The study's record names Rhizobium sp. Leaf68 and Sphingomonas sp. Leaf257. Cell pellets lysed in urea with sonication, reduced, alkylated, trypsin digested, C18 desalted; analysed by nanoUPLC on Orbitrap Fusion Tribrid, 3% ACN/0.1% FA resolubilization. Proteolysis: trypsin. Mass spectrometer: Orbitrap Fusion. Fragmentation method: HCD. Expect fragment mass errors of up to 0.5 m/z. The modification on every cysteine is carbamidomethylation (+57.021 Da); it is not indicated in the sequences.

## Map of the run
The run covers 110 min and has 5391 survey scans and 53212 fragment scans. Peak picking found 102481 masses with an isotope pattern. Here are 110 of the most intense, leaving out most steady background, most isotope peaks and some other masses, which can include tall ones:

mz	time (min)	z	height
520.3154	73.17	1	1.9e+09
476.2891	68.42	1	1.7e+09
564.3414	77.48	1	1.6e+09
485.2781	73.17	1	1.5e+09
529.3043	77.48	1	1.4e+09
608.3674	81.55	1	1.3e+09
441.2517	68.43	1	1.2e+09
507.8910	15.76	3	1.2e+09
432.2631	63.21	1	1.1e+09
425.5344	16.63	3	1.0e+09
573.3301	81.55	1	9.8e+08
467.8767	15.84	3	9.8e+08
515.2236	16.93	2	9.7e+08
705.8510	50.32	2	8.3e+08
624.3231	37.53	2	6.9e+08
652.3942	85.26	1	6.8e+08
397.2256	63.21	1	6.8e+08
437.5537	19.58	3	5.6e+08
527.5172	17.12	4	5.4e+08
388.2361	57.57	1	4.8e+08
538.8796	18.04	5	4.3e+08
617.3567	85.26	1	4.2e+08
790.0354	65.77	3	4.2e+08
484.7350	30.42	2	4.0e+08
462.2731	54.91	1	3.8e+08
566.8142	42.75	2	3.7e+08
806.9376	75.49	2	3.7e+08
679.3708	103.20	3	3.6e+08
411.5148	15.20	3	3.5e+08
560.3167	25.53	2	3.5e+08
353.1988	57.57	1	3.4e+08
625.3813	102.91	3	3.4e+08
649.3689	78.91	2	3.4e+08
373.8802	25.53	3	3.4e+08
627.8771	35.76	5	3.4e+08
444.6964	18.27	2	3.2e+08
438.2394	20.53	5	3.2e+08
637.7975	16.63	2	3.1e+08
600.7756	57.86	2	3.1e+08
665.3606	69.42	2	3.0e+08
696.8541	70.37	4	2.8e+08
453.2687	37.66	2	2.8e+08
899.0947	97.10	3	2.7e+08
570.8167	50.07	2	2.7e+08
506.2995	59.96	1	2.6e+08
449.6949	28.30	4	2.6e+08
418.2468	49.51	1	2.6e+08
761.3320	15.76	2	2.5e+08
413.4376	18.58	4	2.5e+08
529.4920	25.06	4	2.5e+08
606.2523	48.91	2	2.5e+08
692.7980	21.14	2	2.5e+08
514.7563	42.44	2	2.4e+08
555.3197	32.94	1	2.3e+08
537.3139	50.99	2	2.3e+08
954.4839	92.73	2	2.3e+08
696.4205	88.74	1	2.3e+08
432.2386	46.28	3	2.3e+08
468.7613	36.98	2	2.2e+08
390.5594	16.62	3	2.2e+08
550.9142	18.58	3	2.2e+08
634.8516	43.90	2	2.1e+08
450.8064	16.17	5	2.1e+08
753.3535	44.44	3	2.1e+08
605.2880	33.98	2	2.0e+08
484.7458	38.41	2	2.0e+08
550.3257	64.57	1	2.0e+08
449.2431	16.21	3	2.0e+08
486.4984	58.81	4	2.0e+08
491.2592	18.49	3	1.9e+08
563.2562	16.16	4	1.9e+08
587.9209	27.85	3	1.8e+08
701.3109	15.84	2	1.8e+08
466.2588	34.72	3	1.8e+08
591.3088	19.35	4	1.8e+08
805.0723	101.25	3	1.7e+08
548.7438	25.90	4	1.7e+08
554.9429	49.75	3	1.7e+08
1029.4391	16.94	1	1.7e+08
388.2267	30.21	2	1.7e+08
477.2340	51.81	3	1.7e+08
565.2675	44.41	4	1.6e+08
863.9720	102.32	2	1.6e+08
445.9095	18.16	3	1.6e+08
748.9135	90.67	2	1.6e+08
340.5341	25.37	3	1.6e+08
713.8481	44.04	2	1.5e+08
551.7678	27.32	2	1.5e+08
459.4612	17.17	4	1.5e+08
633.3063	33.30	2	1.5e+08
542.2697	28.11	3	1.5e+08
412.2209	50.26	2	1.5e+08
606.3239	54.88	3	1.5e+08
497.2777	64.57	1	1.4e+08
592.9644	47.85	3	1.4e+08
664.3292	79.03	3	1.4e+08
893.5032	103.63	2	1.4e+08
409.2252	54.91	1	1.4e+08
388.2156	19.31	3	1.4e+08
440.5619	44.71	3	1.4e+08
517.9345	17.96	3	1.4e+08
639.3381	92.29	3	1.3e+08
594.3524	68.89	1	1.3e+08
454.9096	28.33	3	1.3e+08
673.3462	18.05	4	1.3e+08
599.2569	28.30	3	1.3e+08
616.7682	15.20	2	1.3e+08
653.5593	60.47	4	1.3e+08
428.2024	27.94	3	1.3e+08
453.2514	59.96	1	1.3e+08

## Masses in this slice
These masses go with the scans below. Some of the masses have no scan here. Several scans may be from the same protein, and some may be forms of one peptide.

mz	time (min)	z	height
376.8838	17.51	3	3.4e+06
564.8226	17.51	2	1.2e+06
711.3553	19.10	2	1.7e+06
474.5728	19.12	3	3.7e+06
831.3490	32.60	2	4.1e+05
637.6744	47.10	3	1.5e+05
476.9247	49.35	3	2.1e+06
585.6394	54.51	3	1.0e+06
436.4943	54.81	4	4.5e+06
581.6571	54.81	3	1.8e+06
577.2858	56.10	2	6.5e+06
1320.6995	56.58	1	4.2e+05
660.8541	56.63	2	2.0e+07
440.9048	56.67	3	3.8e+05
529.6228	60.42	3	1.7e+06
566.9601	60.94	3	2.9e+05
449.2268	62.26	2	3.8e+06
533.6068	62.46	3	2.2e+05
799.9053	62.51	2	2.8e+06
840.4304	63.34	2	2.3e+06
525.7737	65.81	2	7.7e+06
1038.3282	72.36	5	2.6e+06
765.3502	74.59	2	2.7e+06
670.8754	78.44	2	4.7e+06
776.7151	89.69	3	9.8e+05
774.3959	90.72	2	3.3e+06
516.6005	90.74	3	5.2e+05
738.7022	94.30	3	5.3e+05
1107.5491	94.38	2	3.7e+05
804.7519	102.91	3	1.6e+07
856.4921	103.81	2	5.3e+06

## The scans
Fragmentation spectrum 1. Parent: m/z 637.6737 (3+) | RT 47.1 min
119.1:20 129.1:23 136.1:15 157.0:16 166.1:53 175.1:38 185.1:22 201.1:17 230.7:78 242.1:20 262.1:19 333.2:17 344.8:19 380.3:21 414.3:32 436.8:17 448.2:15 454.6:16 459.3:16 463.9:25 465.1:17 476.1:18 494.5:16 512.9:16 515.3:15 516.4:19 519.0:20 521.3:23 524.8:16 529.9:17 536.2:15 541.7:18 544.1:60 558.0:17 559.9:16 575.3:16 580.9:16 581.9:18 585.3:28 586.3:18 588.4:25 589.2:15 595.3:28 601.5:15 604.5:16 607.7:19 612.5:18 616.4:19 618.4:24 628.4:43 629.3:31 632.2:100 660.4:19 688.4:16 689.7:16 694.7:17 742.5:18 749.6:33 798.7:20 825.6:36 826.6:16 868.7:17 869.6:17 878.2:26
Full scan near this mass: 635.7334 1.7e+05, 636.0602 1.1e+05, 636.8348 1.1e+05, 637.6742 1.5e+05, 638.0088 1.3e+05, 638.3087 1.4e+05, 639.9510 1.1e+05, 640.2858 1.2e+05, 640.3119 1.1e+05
Fragment ions:
129.1	a1+
166.1	y2++
175.1	y1+
230.7	y3++
414.3	b4+
463.9	b9++
544.1	y9++
575.3	y4+
601.5	y10++
612.5	b12++
688.4	y5+
749.6	y13++
825.6	b8+
826.6	b8+ 13C
878.2	y16++
What it could be:
- RGAEPQADTLIAIDERR (confidence 0.99)

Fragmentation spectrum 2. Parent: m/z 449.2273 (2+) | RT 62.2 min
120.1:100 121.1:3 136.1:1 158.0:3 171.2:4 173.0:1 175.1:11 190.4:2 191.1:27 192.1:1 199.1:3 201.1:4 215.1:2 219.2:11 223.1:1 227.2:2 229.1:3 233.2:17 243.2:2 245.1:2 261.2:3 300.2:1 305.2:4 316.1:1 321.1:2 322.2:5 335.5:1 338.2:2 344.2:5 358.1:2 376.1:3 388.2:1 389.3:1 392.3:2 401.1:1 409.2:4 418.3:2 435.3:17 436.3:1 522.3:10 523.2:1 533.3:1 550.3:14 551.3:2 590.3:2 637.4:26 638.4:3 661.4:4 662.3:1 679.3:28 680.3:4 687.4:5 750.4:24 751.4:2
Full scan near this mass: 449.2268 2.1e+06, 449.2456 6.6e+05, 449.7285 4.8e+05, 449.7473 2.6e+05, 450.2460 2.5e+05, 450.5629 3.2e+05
Fragment ions:
158.0	y1-NH3+
175.1	y1+
191.1	a2+
201.1	b2-H2O+
219.2	b2+
305.2	y2-NH3+
322.2	y2+
435.3	y3+
436.3	y3+ 13C
550.3	y4+
551.3	y4+ 13C
661.4	y5-H2O+
662.3	y5-H2O+ 13C
679.3	y5+
680.3	y5+ 13C
750.4	y6+
751.4	y6+ 13C
What it could be:
- FAEDLFR (confidence 0.95)

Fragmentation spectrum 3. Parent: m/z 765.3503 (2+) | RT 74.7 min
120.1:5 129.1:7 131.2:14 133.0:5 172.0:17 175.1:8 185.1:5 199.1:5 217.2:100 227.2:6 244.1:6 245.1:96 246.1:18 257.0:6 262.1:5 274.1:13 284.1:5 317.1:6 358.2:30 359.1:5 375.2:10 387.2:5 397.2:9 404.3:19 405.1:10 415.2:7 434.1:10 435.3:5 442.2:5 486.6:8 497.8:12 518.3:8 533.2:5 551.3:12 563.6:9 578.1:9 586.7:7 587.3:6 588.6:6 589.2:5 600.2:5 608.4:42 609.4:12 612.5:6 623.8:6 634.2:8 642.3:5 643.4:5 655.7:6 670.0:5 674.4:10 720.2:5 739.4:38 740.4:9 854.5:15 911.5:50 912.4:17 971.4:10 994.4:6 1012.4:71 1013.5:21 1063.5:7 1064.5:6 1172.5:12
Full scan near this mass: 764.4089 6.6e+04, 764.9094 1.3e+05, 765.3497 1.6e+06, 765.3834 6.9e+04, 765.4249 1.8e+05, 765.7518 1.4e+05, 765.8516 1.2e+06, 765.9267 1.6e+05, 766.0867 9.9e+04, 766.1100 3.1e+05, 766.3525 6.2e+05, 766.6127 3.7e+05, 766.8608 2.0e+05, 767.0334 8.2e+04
Fragment ions:
120.1	immonium F
175.1	y1+
217.2	a2+
227.2	b2-H2O+
245.1	b2+
317.1	y3+
358.2	b3+
359.1	b3+ 13C
387.2	y4-NH3+
404.3	y4+
497.8	y10-H2O++
518.3	b4+
551.3	y5+
586.7	y11++
608.4	y6+
609.4	y6+ 13C
739.4	y7+
740.4	y7+ 13C
854.5	y8+
911.5	y9+
912.4	y9+ 13C
994.4	y10-H2O+
1012.4	y10+
1013.5	y10+ 13C
1172.5	y11+
What it could be:
- MLLCTGDMGFSAAR (confidence 0.99)

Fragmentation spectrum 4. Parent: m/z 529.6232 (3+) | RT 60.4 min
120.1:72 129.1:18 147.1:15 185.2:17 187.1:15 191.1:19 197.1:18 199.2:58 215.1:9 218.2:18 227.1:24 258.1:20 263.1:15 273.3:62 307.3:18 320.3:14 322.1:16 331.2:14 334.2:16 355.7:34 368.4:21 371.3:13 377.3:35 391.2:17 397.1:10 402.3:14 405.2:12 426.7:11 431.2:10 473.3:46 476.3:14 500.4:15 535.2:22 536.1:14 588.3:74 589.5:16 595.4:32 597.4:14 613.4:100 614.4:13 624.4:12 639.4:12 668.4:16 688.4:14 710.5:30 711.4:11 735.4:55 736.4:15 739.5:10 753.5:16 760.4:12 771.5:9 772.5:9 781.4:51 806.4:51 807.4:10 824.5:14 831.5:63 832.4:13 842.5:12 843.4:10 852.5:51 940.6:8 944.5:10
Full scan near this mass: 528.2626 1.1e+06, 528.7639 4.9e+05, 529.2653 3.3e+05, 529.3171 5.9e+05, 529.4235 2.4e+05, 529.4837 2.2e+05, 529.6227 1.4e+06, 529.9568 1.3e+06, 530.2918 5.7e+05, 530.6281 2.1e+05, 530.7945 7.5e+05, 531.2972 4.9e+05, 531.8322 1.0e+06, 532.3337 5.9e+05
Fragment ions:
120.1	immonium F
129.1	y1-H2O+
147.1	y1+
199.2	a2+
218.2	y2+
227.1	b2+
307.3	b5++
331.2	y3+
355.7	b6++
368.4	y7++
391.2	b7++
402.3	y4+
426.7	b8++
473.3	y5+
500.4	b9++
588.3	y6+
589.5	y6+ 13C
595.4	b5-H2O+
613.4	b5+
614.4	b5+ 13C
710.5	b6+
711.4	b6+ 13C
735.4	y7+
736.4	y7+ 13C
781.4	b7+
806.4	y8+
807.4	y8+ 13C
852.5	b8+
What it could be:
- LIRDDPAAFDAALAK (confidence 0.99)

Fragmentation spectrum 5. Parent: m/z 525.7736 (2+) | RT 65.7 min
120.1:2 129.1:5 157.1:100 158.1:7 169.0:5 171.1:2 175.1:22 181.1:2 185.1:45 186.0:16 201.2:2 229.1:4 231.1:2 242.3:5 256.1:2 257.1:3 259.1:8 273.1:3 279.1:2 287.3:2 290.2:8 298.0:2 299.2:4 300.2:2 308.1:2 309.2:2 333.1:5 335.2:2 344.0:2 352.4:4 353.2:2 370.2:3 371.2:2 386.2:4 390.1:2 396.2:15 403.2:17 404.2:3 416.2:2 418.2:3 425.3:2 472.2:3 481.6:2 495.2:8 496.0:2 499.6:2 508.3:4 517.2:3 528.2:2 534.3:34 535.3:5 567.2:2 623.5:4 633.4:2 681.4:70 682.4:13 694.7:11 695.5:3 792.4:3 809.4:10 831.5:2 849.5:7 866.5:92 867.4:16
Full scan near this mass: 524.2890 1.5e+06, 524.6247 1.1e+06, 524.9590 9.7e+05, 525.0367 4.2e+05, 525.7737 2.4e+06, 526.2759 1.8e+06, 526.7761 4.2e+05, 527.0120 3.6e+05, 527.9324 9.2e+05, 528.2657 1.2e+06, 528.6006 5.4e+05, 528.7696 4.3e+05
Fragment ions:
120.1	immonium F
157.1	a2+
175.1	y1+
185.1	b2+
242.3	b3+
273.1	y2-NH3+
290.2	y2+
370.2	b4+
396.2	y6-H2O++
403.2	y3+
404.2	y3+ 13C
534.3	y4+
535.3	y4+ 13C
681.4	y5+
682.4	y5+ 13C
792.4	y6-NH3+
809.4	y6+
849.5	y7-NH3+
866.5	y7+
867.4	y7+ 13C
What it could be:
- ALGQFMLDR (confidence 0.99)

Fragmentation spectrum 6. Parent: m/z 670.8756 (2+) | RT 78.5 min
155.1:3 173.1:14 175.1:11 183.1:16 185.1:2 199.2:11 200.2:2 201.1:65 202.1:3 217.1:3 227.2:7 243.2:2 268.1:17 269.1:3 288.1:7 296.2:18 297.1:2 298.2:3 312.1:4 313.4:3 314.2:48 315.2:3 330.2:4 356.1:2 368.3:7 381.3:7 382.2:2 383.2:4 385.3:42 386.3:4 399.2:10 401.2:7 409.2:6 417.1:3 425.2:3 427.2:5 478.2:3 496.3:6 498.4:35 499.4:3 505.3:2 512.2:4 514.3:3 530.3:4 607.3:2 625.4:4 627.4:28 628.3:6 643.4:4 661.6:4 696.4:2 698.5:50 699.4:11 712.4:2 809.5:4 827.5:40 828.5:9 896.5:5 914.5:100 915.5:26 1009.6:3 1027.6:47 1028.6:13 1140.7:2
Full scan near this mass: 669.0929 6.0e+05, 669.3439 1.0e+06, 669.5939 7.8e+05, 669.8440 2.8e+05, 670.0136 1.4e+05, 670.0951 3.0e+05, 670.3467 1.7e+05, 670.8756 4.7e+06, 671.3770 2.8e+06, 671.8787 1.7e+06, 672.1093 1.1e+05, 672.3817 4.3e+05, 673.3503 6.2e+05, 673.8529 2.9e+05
Fragment ions:
173.1	a2+
175.1	y1+
183.1	b2-H2O+
201.1	b2+
288.1	y2+
296.2	b3-H2O+
314.2	b3+
368.3	y3-NH3+
385.3	y3+
386.3	y3+ 13C
399.2	a4+
409.2	b4-H2O+
427.2	b4+
496.3	b5-H2O+
498.4	y4+
499.4	y4+ 13C
514.3	b5+
625.4	b6-H2O+
627.4	y5+
628.3	y5+ 13C
643.4	b6+
696.4	b7-H2O+
698.5	y6+
699.4	y6+ 13C
809.5	y7-H2O+
827.5	y7+
828.5	y7+ 13C
896.5	y8-H2O+
914.5	y8+
915.5	y8+ 13C
1009.6	y9-H2O+
1027.6	y9+
1028.6	y9+ 13C
1140.7	y10+
What it could be:
- EAILSEAELPLR (confidence 0.99)

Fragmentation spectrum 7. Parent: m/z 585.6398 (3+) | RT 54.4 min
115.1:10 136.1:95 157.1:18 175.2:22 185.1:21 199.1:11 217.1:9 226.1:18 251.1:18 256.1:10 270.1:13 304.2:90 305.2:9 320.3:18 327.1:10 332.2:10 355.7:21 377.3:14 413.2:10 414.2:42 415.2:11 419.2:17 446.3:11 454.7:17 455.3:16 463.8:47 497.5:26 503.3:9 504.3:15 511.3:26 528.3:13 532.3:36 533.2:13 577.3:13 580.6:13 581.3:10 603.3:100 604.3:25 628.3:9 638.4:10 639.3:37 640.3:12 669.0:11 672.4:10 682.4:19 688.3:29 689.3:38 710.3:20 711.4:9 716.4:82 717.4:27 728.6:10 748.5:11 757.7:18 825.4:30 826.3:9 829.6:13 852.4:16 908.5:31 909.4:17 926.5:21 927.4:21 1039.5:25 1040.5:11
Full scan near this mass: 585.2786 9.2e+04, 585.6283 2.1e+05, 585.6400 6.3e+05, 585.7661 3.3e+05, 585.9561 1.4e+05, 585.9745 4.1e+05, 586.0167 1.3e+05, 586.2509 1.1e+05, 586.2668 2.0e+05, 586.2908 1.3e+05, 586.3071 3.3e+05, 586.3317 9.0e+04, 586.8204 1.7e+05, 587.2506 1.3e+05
Compared with scan 1, this peptide measures about 156.10 Da lighter. The peaks in common include scan 1's b4+, b8+, b9++ and y1+. Moved by the same mass: scan 1's y4+ to 419.2 (y3+ here), y5+ to 532.3 (y4+ here).
Fragment ions:
175.2	y1+
256.1	b5++
304.2	y2+
320.3	b6++
355.7	b7++
413.2	b8++
414.2	b4+
415.2	b4+ 13C
419.2	y3+
463.8	b9++
511.3	b5+
532.3	y4+
533.2	y4+ 13C
603.3	y5+
604.3	y5+ 13C
639.3	b6+
640.3	b6+ 13C
669.0	b13++
682.4	a7+
716.4	y6+
717.4	y6+ 13C
825.4	b8+
826.3	b8+ 13C
829.6	y7+
908.5	b9-H2O+
909.4	b9-H2O+ 13C
926.5	b9+
1039.5	b10+
1040.5	b10+ 13C
What it could be:
- RGAEPQADTLIAIDER (confidence 0.99)

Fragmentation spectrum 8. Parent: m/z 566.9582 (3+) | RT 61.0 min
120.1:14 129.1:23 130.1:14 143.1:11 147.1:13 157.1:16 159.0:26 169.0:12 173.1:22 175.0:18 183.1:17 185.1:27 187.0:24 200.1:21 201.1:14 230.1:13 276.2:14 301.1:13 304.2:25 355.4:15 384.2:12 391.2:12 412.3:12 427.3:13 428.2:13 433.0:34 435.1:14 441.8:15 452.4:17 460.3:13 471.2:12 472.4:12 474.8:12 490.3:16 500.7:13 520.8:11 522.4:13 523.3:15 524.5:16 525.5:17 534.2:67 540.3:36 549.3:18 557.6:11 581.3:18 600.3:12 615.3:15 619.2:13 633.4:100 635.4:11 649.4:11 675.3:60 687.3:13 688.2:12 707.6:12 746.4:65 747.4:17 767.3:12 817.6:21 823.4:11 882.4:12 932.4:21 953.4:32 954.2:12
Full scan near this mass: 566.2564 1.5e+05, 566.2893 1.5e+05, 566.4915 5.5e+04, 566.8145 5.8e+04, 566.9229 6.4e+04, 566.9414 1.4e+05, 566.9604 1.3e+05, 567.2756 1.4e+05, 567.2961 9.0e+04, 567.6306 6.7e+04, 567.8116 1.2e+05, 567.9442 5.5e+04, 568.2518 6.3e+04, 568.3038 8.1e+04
Fragment ions:
129.1	y1-H2O+
147.1	y1+
200.1	a2+
276.2	y2+
391.2	y3+
427.3	b4+
433.0	b8-H2O++
441.8	b8++
490.3	y4+
540.3	b5+
600.3	y5-H2O+
635.4	b6-H2O+
675.3	y6+
746.4	y7+
747.4	y7+ 13C
767.3	b7+
817.6	y8+
882.4	b8+
932.4	y9+
953.4	b9+
954.2	b9+ 13C
What it could be:
- QVAQLLNDAAGQVDEK (confidence 0.95)

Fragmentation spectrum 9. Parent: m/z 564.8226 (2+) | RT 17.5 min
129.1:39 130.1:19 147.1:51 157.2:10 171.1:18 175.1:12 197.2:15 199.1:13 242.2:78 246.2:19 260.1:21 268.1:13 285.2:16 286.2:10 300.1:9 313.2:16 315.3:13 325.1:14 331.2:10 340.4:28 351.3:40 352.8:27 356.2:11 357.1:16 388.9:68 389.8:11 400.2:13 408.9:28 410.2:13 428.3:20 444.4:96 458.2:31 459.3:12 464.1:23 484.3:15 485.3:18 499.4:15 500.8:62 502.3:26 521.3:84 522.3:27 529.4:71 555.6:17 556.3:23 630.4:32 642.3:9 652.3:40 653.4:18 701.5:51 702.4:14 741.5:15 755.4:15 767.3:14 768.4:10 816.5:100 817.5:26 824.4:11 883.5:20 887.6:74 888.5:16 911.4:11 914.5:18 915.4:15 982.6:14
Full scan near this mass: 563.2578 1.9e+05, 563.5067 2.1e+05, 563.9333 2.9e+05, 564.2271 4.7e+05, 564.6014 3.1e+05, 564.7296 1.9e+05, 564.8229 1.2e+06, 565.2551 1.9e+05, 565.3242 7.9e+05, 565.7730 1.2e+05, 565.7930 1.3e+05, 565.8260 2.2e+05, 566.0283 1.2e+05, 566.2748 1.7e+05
Fragment ions:
129.1	b2+
147.1	y1+
242.2	b3+
246.2	y2+
285.2	a4+
313.2	b4+
351.3	y6++
356.2	y3-H2O+
408.9	y7++
410.2	b5-H2O+
428.3	b5+
444.4	y8++
484.3	y4-H2O+
485.3	y4-NH3+
499.4	b6+
500.8	y9++
502.3	y4+
529.4	y10++
630.4	y5+
701.5	y6+
702.4	y6+ 13C
755.4	b8+
816.5	y7+
817.5	y7+ 13C
883.5	b9+
887.6	y8+
888.5	y8+ 13C
982.6	b10+
What it could be:
- AGLADAKQQVK (confidence 0.99)

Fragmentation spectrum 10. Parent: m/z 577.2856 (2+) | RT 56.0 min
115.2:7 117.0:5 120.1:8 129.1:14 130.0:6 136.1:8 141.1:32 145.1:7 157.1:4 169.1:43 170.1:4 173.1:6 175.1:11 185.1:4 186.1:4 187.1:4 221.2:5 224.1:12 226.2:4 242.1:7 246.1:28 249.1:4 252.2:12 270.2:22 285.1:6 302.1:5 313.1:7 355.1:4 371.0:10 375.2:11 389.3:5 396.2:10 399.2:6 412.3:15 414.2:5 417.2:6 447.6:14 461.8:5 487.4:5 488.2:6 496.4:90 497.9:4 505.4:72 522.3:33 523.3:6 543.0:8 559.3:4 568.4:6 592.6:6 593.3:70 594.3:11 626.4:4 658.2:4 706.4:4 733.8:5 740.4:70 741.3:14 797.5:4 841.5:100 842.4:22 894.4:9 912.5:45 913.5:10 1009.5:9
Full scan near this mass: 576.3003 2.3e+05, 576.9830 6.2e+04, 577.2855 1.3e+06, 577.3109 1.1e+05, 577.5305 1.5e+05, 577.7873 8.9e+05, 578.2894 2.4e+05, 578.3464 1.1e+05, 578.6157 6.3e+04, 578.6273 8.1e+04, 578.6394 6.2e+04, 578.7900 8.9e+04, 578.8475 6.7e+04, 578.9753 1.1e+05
Fragment ions:
117.0	a2+
120.1	immonium F
145.1	b2+
157.1	y1-H2O+
175.1	y1+
224.1	b3-H2O+
242.1	b3+
246.1	y2+
285.1	a4+
313.1	b4+
371.0	y6++
375.2	y3+
396.2	b5-H2O+
412.3	y7-H2O++
414.2	b5+
496.4	y9-H2O++
505.4	y9++
522.3	y4+
523.3	y4+ 13C
568.4	prec-H2O++
593.3	y5+
594.3	y5+ 13C
740.4	y6+
741.3	y6+ 13C
841.5	y7+
842.4	y7+ 13C
894.4	y8-H2O+
912.5	y8+
913.5	y8+ 13C
1009.5	y9+
What it could be:
- GSPATFAFEAR (confidence 0.99)

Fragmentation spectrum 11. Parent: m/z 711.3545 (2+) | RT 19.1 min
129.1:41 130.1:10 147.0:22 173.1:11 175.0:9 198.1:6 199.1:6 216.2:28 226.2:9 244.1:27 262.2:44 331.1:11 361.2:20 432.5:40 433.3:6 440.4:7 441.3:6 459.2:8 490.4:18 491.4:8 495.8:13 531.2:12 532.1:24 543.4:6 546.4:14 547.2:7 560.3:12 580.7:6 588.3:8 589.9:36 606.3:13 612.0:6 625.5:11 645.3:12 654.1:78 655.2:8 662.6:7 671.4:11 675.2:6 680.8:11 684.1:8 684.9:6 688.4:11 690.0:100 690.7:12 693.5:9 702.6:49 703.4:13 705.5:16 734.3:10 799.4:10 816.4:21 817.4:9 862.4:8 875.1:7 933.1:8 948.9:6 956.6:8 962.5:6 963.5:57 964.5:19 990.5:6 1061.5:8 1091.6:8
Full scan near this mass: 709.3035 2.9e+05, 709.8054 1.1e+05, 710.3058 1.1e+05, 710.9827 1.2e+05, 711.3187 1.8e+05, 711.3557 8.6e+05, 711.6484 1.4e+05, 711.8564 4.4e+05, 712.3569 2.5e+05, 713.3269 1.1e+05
Fragment ions:
129.1	y1-H2O+
147.0	y1+
173.1	b2+
216.2	a3+
226.2	b3-H2O+
244.1	b3+
262.2	y2+
331.1	b4+
361.2	y3+
459.2	b5+
495.8	b9++
531.2	b10++
543.4	y5-NH3+
546.4	y9++
560.3	y5+
588.3	b6-H2O+
589.9	y10++
606.3	b6+
625.5	y11++
654.1	y12++
688.4	y6+
702.6	prec-H2O++
734.3	b7+
799.4	y7-NH3+
816.4	y7+
817.4	y7+ 13C
862.4	b8+
962.5	a9+
963.5	y8+
964.5	y8+ 13C
990.5	b9+
1061.5	b10+
1091.6	y9+
What it could be:
- DGASKFQQQAVDK (confidence 0.99)

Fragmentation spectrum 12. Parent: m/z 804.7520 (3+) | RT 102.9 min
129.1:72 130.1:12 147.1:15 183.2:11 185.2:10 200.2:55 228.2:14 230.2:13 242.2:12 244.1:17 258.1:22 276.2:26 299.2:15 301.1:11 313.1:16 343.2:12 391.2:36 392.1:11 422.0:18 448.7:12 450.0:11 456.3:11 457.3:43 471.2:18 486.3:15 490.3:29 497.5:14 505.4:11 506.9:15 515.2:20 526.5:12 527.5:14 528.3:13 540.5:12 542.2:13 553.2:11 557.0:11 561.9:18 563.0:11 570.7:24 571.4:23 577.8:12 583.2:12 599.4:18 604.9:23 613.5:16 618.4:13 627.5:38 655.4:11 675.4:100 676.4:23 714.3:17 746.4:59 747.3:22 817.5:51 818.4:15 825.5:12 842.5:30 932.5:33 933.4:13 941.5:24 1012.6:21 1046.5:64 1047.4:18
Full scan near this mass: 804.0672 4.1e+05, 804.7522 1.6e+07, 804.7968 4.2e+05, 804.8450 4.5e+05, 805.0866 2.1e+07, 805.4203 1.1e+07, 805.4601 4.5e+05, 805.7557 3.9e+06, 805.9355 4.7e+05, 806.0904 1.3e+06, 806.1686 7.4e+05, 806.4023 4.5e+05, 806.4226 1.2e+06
Against scan 8, this peptide measures about 713.38 Da heavier. Shared peaks include that scan's y1+, y2+, y3+, y4+, y6+, y7+, y8+ and y9+.
Fragment ions:
129.1	y1-H2O+
147.1	y1+
183.2	b2-NH3+
200.2	b2+
276.2	y2+
391.2	y3+
392.1	y3+ 13C
422.0	b9++
486.3	b6+
490.3	y4+
506.9	b11++
561.9	b12-H2O++
570.7	b12++
599.4	b7+
618.4	y5+ or b13-H2O++
627.5	b13++
675.4	y6+
676.4	y6+ 13C
746.4	y7+
747.3	y7+ 13C
817.5	y8+
818.4	y8+ 13C
842.5	b9+
932.5	y9+
933.4	y9+ 13C
941.5	b10+
1012.6	b11+
1046.5	y10+
1047.4	y10+ 13C
What it could be:
- AKAGSALDQVAQLLNDAAGQVDEK (confidence 0.99)

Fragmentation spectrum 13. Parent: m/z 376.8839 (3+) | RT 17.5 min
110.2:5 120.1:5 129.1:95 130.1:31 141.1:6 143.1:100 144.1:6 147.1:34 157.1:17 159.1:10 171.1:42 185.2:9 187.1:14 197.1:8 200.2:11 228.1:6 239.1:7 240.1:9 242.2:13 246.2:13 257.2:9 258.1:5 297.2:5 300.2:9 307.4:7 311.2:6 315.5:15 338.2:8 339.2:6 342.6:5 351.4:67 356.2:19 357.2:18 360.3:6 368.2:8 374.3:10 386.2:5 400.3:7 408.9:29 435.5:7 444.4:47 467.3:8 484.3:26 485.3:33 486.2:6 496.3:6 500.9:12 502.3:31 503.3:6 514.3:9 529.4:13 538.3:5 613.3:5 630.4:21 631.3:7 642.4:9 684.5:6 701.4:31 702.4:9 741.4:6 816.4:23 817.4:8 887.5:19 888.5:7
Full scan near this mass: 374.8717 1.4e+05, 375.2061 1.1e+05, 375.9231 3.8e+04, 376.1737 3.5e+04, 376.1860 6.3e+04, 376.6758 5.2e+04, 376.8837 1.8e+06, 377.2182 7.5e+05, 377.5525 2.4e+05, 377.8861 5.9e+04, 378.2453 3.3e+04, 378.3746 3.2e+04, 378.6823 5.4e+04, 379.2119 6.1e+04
Same neutral mass as scan 9, at another charge and at about the same time. Recurring here: scan 9's y6+, y6++, y7+, y7++, y8+, y8++, y9++ and y10++.
Fragment ions:
129.1	b2+ or y1-H2O+
147.1	y1+
157.1	b4++
228.1	y2-H2O+
242.2	b3+
246.2	y2+
351.4	y6++
356.2	y3-H2O+
374.3	y3+
408.9	y7++
444.4	y8++
484.3	y4-H2O+
485.3	y4-NH3+
486.2	y4-NH3+ 13C
500.9	y9++
502.3	y4+
503.3	y4+ 13C
529.4	y10++
613.3	y5-NH3+
630.4	y5+
631.3	y5+ 13C
701.4	y6+
702.4	y6+ 13C
816.4	y7+
817.4	y7+ 13C
887.5	y8+
888.5	y8+ 13C
What it could be:
- AGLADAKQQVK (confidence 0.99)

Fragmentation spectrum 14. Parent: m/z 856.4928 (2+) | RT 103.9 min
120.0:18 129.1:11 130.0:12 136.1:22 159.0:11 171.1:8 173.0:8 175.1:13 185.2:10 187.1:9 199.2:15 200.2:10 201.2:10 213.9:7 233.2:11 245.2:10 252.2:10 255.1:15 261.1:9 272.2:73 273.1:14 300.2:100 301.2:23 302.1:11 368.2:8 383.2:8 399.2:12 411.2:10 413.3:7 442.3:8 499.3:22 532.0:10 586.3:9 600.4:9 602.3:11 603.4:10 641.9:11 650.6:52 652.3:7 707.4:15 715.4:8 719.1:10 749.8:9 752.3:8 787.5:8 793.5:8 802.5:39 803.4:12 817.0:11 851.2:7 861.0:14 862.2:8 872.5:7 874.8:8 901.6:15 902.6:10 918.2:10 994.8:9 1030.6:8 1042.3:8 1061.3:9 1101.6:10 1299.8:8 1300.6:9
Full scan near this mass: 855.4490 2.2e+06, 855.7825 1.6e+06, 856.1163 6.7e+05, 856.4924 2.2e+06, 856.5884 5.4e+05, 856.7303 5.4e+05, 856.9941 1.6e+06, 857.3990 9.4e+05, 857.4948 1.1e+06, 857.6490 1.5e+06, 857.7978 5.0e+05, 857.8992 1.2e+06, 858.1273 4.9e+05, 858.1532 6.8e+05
Fragment ions:
175.1	y1+
272.2	a2+
300.2	b2+
413.3	b3+
442.3	y8-H2O++
602.3	y5+
650.6	y12++
715.4	y6+
793.5	b7-H2O+
802.5	y7+
803.4	y7+ 13C
901.6	y8+
902.6	y8+ 13C
1030.6	y9+
1101.6	y10+
1299.8	y12+
What it could be:
- WLIPTAEVSLTNIVR (confidence 0.99)

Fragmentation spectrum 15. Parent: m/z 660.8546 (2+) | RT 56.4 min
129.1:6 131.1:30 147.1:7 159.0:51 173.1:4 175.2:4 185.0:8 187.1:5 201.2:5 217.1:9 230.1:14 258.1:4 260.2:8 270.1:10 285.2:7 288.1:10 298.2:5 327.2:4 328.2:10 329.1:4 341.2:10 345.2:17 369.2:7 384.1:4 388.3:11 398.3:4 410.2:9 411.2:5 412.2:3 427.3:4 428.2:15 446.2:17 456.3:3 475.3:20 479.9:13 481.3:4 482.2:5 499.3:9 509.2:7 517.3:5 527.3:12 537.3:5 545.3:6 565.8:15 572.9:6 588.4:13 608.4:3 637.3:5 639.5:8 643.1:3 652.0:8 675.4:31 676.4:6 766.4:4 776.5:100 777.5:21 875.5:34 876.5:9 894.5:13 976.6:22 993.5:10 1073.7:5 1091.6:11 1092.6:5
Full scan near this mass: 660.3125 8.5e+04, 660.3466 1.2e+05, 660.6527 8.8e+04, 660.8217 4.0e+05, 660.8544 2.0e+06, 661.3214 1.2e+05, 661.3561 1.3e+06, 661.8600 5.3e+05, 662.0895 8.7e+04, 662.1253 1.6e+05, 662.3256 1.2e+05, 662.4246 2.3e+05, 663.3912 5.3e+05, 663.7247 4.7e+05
Fragment ions:
129.1	y1-H2O+
131.1	a2+
147.1	y1+
159.0	b2+
230.1	b3+
260.2	y2+
327.2	b4-H2O+
345.2	b4+
388.3	y4+
428.2	b5-H2O+
446.2	b5+
475.3	y5+
479.9	y10-H2O++
517.3	a6+
527.3	b6-H2O+
545.3	b6+
588.4	y6+
652.0	prec-H2O++
675.4	y7+
676.4	y7+ 13C
776.5	y8+
777.5	y8+ 13C
875.5	y9+
876.5	y9+ 13C
976.6	y10+
1073.7	y11-H2O+
1091.6	y11+
1092.6	y11+ 13C
What it could be:
- SAADTVTSLSGAIK (confidence 0.99)

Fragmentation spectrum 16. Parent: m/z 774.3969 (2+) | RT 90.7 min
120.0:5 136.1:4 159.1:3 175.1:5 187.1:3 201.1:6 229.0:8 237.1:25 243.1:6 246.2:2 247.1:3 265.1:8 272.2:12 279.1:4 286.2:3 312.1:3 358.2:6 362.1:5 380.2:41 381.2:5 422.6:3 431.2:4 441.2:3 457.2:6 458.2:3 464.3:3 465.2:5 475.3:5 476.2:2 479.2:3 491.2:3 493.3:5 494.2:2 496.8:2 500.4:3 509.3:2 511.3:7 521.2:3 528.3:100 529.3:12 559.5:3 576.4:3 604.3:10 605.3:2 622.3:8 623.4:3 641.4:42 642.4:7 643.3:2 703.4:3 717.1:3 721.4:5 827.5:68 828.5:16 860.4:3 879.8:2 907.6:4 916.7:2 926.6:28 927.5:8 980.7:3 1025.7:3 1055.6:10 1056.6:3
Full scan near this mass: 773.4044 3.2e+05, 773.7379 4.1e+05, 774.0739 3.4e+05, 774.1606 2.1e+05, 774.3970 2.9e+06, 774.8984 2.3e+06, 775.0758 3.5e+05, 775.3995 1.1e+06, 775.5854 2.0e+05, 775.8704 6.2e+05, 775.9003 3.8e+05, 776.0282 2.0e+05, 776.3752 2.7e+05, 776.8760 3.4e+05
Fragment ions:
136.1	immonium Y
159.1	immonium W
175.1	y1+
237.1	a2+
246.2	y2+
247.1	b2-H2O+
265.1	b2+
362.1	b3-H2O+
380.2	b3+
381.2	b3+ 13C
431.2	y4+
465.2	a4+
475.3	b4-H2O+
493.3	b4+
494.2	b4+ 13C
511.3	y5-NH3+
528.3	y5+
529.3	y5+ 13C
604.3	b5-H2O+
605.3	b5-H2O+ 13C
622.3	b5+
641.4	y6+
703.4	b6-H2O+
721.4	b6+
827.5	y7+
828.5	y7+ 13C
907.6	b7+
926.6	y8+
927.5	y8+ 13C
1055.6	y9+
1056.6	y9+ 13C
What it could be:
- TYDLEVWLPGQAR (confidence 0.99)

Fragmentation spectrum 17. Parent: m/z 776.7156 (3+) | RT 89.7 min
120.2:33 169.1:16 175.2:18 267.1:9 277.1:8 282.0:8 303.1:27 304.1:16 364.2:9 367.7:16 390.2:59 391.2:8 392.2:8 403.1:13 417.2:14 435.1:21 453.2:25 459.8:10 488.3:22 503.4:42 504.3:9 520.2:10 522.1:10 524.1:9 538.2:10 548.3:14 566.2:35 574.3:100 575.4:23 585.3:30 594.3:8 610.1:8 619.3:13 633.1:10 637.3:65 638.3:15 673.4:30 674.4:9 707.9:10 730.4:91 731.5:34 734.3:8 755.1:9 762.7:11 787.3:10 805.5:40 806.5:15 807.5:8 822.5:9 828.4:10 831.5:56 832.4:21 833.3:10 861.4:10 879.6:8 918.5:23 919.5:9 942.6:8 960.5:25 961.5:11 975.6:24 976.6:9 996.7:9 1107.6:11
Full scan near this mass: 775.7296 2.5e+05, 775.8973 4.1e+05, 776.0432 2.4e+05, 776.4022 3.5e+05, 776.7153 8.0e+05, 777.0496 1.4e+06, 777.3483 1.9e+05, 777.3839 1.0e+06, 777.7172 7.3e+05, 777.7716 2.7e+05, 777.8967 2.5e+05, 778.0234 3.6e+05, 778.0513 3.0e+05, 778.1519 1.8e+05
Fragment ions:
120.2	immonium F
175.2	y1+
267.1	b2+
303.1	y3+
367.7	b7++
390.2	y4+
391.2	y4+ 13C
403.1	b8++
435.1	b4-H2O+
453.2	b4+
459.8	b9++
488.3	b10++
503.4	y5+
504.3	y5+ 13C
538.2	a5+
548.3	b5-H2O+
566.2	b5+
574.3	y6+
575.4	y6+ 13C
619.3	b6-H2O+
637.3	b6+
638.3	b6+ 13C
673.4	y7+
674.4	y7+ 13C
730.4	y8+
731.5	y8+ 13C
734.3	b7+
762.7	y15++
805.5	b8+
806.5	b8+ 13C
828.4	b16++
831.5	y9+
832.4	y9+ 13C
918.5	b9+
919.5	b9+ 13C
942.6	y10-H2O+
960.5	y10+
961.5	y10+ 13C
975.6	b10+
976.6	b10+ 13C
1107.6	y11+
What it could be:
- EHDAIAPALGMDFETGVALSGAR (confidence 0.99)

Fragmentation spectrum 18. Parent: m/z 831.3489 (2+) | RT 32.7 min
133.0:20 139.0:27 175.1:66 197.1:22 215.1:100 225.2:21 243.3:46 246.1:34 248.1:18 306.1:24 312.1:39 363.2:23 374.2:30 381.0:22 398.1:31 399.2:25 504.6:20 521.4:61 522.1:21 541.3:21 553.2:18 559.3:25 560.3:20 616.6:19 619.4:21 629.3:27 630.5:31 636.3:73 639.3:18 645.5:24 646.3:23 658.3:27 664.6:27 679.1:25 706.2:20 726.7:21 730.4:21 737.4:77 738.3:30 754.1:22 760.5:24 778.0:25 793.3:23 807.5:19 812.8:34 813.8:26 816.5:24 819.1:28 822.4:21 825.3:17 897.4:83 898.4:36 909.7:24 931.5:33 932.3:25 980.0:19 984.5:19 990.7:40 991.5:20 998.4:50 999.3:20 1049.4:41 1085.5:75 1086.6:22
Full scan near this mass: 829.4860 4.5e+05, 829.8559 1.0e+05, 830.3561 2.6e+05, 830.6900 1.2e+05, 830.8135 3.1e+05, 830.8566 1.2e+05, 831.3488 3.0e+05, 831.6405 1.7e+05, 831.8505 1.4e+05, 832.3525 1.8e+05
Fragment ions:
175.1	y1+
215.1	a2+
225.2	b2-H2O+
243.3	b2+
246.1	y2+
312.1	b3-H2O+
374.2	y3+
521.4	y4+
636.3	y5+
737.4	y6+
738.3	y6+ 13C
822.4	prec-H2O++
897.4	y7+
898.4	y7+ 13C
998.4	y8+
999.3	y8+ 13C
1085.5	y9+
1086.6	y9+ 13C
What it could be:
- EISSCSTCTDFQAR (confidence 0.99)

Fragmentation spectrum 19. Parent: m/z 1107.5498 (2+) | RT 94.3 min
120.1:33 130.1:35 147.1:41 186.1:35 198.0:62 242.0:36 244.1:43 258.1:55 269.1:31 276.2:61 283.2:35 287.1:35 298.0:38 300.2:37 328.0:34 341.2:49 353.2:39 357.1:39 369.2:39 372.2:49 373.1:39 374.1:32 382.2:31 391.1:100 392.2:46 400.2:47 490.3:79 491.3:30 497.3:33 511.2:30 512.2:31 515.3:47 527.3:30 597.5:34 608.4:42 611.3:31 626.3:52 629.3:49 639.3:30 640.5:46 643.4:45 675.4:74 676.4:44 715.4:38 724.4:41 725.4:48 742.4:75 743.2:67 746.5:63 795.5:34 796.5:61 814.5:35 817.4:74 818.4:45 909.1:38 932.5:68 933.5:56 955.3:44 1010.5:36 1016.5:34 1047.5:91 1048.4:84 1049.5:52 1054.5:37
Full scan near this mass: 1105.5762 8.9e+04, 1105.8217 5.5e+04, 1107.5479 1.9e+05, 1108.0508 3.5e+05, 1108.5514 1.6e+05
Relative to scan 12, this peptide measures about 198.15 Da lighter. Recurring here: scan 12's y1+, y2+, y3+, y4+, y6+, y7+, y8+ and y9+.
Fragment ions:
147.1	y1+
276.2	y2+
287.1	b4+
391.1	y3+
400.2	b5+
490.3	y4+
491.3	y4+ 13C
497.3	b6-H2O+
515.3	b6+
626.3	b7-NH3+
643.4	b7+
675.4	y6+
724.4	b8-H2O+
725.4	b8-NH3+
742.4	b8+
746.5	y7+
795.5	b9-H2O+
817.4	y8+
818.4	y8+ 13C
932.5	y9+
1047.5	y10+
What it could be:
- AGSALDQVAQLLN[+0.9840]DAAGQVDEK (confidence 0.85)
- something unlisted (confidence 0.15)

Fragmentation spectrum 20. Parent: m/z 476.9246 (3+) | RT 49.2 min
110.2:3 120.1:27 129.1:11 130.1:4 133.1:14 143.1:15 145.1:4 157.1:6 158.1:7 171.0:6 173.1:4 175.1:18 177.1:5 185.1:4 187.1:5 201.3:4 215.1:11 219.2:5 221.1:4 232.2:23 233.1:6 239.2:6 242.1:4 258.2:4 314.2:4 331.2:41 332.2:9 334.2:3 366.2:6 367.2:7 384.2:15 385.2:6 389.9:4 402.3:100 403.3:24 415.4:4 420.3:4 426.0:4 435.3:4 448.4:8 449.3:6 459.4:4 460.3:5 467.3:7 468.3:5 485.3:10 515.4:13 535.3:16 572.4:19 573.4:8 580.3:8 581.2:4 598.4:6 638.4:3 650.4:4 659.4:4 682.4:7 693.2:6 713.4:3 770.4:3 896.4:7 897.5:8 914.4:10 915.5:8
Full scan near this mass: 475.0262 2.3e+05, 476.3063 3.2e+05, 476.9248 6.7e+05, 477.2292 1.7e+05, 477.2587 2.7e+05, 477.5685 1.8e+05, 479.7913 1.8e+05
Fragment ions:
110.2	immonium H
120.1	immonium F
158.1	y1-NH3+
175.1	y1+
215.1	y2-NH3+
219.2	a2+
232.2	y2+
258.2	y5++
314.2	y3-NH3+
331.2	y3+
366.2	b3-H2O+
384.2	b3+
402.3	y4+
403.3	y4+ 13C
467.3	b4-H2O+
485.3	b4+
515.4	y5+
572.4	y6+
573.4	y6+ 13C
580.3	b5-H2O+
581.2	b5-H2O+ 13C
598.4	b5+
659.4	y7+
713.4	b6+
770.4	b7+
896.4	b9-H2O+
914.4	b9+
What it could be:
- FVHTLN[+0.9840]GSGLAVGR (confidence 0.98)

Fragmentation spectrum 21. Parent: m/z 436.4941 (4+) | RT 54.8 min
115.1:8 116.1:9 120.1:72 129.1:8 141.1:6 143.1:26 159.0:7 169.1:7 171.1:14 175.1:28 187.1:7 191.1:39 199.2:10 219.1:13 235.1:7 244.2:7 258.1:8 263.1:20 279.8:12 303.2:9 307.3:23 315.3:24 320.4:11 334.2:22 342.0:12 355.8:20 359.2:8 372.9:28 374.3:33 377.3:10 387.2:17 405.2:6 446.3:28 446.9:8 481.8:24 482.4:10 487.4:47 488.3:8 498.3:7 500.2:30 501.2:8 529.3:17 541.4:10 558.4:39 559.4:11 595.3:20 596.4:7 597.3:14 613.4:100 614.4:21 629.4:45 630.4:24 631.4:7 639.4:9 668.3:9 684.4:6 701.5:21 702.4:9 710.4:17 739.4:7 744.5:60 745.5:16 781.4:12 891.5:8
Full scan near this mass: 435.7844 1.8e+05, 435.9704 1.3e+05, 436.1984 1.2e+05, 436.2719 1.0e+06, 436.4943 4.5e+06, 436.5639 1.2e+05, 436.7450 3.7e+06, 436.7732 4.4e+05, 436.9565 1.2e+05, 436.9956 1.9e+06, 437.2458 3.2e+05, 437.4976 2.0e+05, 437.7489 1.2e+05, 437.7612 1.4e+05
Against scan 4, this peptide measures about 156.10 Da heavier. Recurring here: that scan's b5+, b5++, b6+, b6++, b7+ and b9++. Shifted by that mass: scan 4's y1+ to 303.2 (y2+ here), y2+ to 374.3 (y3+ here), y3+ to 487.4 (y4+ here), y4+ to 558.4 (y5+ here), y5+ to 629.4 (y6+ here).
Fragment ions:
120.1	immonium F
175.1	y1+
199.2	a2+
244.2	y4++
279.8	y5++
303.2	y2+
307.3	b5++
315.3	y6++
355.8	b6++
372.9	y7++
374.3	y3+
446.3	y8++
481.8	y9++
487.4	y4+
488.3	y4+ 13C
498.3	b4+
500.2	b9++
541.4	y5-NH3+
558.4	y5+
559.4	y5+ 13C
595.3	b5-H2O+
613.4	b5+
614.4	b5+ 13C
629.4	y6+
630.4	y6+ 13C
710.4	b6+
744.5	y7+
745.5	y7+ 13C
781.4	b7+
891.5	y8+
What it could be:
- LIRDDPAAFDAALAKR (confidence 0.99)

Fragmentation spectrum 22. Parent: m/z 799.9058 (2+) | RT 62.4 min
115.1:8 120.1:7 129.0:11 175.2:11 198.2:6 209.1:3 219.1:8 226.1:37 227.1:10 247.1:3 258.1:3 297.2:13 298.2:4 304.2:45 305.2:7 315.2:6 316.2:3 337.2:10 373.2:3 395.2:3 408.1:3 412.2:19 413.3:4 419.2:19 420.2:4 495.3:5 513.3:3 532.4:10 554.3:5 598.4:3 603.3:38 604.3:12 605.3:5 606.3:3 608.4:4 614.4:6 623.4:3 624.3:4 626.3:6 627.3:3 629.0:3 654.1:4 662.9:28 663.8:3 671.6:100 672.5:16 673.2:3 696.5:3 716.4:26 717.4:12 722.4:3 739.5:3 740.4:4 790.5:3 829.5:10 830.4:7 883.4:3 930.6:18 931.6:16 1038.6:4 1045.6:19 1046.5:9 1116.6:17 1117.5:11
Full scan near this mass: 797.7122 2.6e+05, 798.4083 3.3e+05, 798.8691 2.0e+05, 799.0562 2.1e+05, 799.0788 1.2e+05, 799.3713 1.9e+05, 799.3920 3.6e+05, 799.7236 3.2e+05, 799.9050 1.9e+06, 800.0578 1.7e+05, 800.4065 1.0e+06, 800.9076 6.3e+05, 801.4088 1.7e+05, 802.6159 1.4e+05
Against scan 7, the neutral mass is about 156.10 Da lighter. Shared peaks include scan 7's y1+, y2+, y3+, y4+, y5+, y6+ and y7+. Moved by the same mass: that scan's b4+ to 258.1 (b3+ here), b10+ to 883.4 (b9+ here).
Fragment ions:
129.0	b2+
175.2	y1+
258.1	b3+
304.2	y2+
337.2	b4-H2O+
419.2	y3+
420.2	y3+ 13C
532.4	y4+
554.3	b6+
603.3	y5+
604.3	y5+ 13C
671.6	y12++
716.4	y6+
717.4	y6+ 13C
829.5	y7+
883.4	b9+
930.6	y8+
1045.6	y9+
1046.5	y9+ 13C
1116.6	y10+
1117.5	y10+ 13C
What it could be:
- GAEPQADTLIAIDER (confidence 0.99)

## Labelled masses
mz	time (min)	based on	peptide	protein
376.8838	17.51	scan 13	AGLADAKQQVK	Nutrient deprivation-induced protein (A0ABU5LKW3)
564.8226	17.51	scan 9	AGLADAKQQVK	Nutrient deprivation-induced protein (A0ABU5LKW3)
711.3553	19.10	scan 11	DGASKFQQQAVDK	Nutrient deprivation-induced protein (A0ABU5LKW3)
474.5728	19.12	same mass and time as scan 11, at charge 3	DGASKFQQQAVDK	Nutrient deprivation-induced protein (A0ABU5LKW3)
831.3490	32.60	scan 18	EISSCSTCTDFQAR	serS
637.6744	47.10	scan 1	RGAEPQADTLIAIDERR	serS
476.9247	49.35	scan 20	FVHTLN[+0.9840]GSGLAVGR	serS
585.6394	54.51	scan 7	RGAEPQADTLIAIDER	serS
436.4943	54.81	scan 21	LIRDDPAAFDAALAKR	serS
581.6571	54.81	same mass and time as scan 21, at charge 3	LIRDDPAAFDAALAKR	serS
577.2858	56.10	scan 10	GSPATFAFEAR	serS
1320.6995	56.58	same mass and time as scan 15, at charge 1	SAADTVTSLSGAIK	Nutrient deprivation-induced protein (A0ABU5LKW3)
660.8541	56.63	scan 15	SAADTVTSLSGAIK	Nutrient deprivation-induced protein (A0ABU5LKW3)
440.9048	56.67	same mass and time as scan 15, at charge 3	SAADTVTSLSGAIK	Nutrient deprivation-induced protein (A0ABU5LKW3)
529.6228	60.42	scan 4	LIRDDPAAFDAALAK	serS
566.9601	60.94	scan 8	QVAQLLNDAAGQVDEK	Nutrient deprivation-induced protein (A0ABU5LKW3)
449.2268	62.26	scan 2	FAEDLFR	serS
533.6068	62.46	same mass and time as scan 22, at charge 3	GAEPQADTLIAIDER	serS
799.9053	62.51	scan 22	GAEPQADTLIAIDER	serS
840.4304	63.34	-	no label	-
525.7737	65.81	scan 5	ALGQFMLDR	serS
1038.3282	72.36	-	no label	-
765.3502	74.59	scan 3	MLLCTGDMGFSAAR	serS
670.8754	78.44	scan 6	EAILSEAELPLR	serS
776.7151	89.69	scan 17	EHDAIAPALGMDFETGVALSGAR	serS
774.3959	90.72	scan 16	TYDLEVWLPGQAR	serS
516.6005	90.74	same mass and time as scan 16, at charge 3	TYDLEVWLPGQAR	serS
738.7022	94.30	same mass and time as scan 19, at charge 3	AGSALDQVAQLLN[+0.9840]DAAGQVDEK	Nutrient deprivation-induced protein (A0ABU5LKW3)
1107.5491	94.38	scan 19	AGSALDQVAQLLN[+0.9840]DAAGQVDEK	Nutrient deprivation-induced protein (A0ABU5LKW3)
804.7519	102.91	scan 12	AKAGSALDQVAQLLNDAAGQVDEK	Nutrient deprivation-induced protein (A0ABU5LKW3)
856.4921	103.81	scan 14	WLIPTAEVSLTNIVR	serS

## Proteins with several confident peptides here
- Scans 1, 2, 3, 4, 5, 6, 7, 10, 14, 16, 17, 18, 20, 21 and 22: 15 peptides of Serine--tRNA ligase (serS, A0ABU5LPI1, Sphingomonas sanguinis). These scans cover residues 6-37, 129-162, 176-184, 214-220, 226-252, 319-345, 348-361 and 377-390 of its 425 residues.
- Scans 8, 9, 11, 12, 13, 15 and 19: 6 peptides of Nutrient deprivation-induced protein (N4G62_00825, A0ABU5LKW3, Sphingomonas sanguinis). These scans cover residues 50-73, 83-106 and 117-130 of its 181 residues.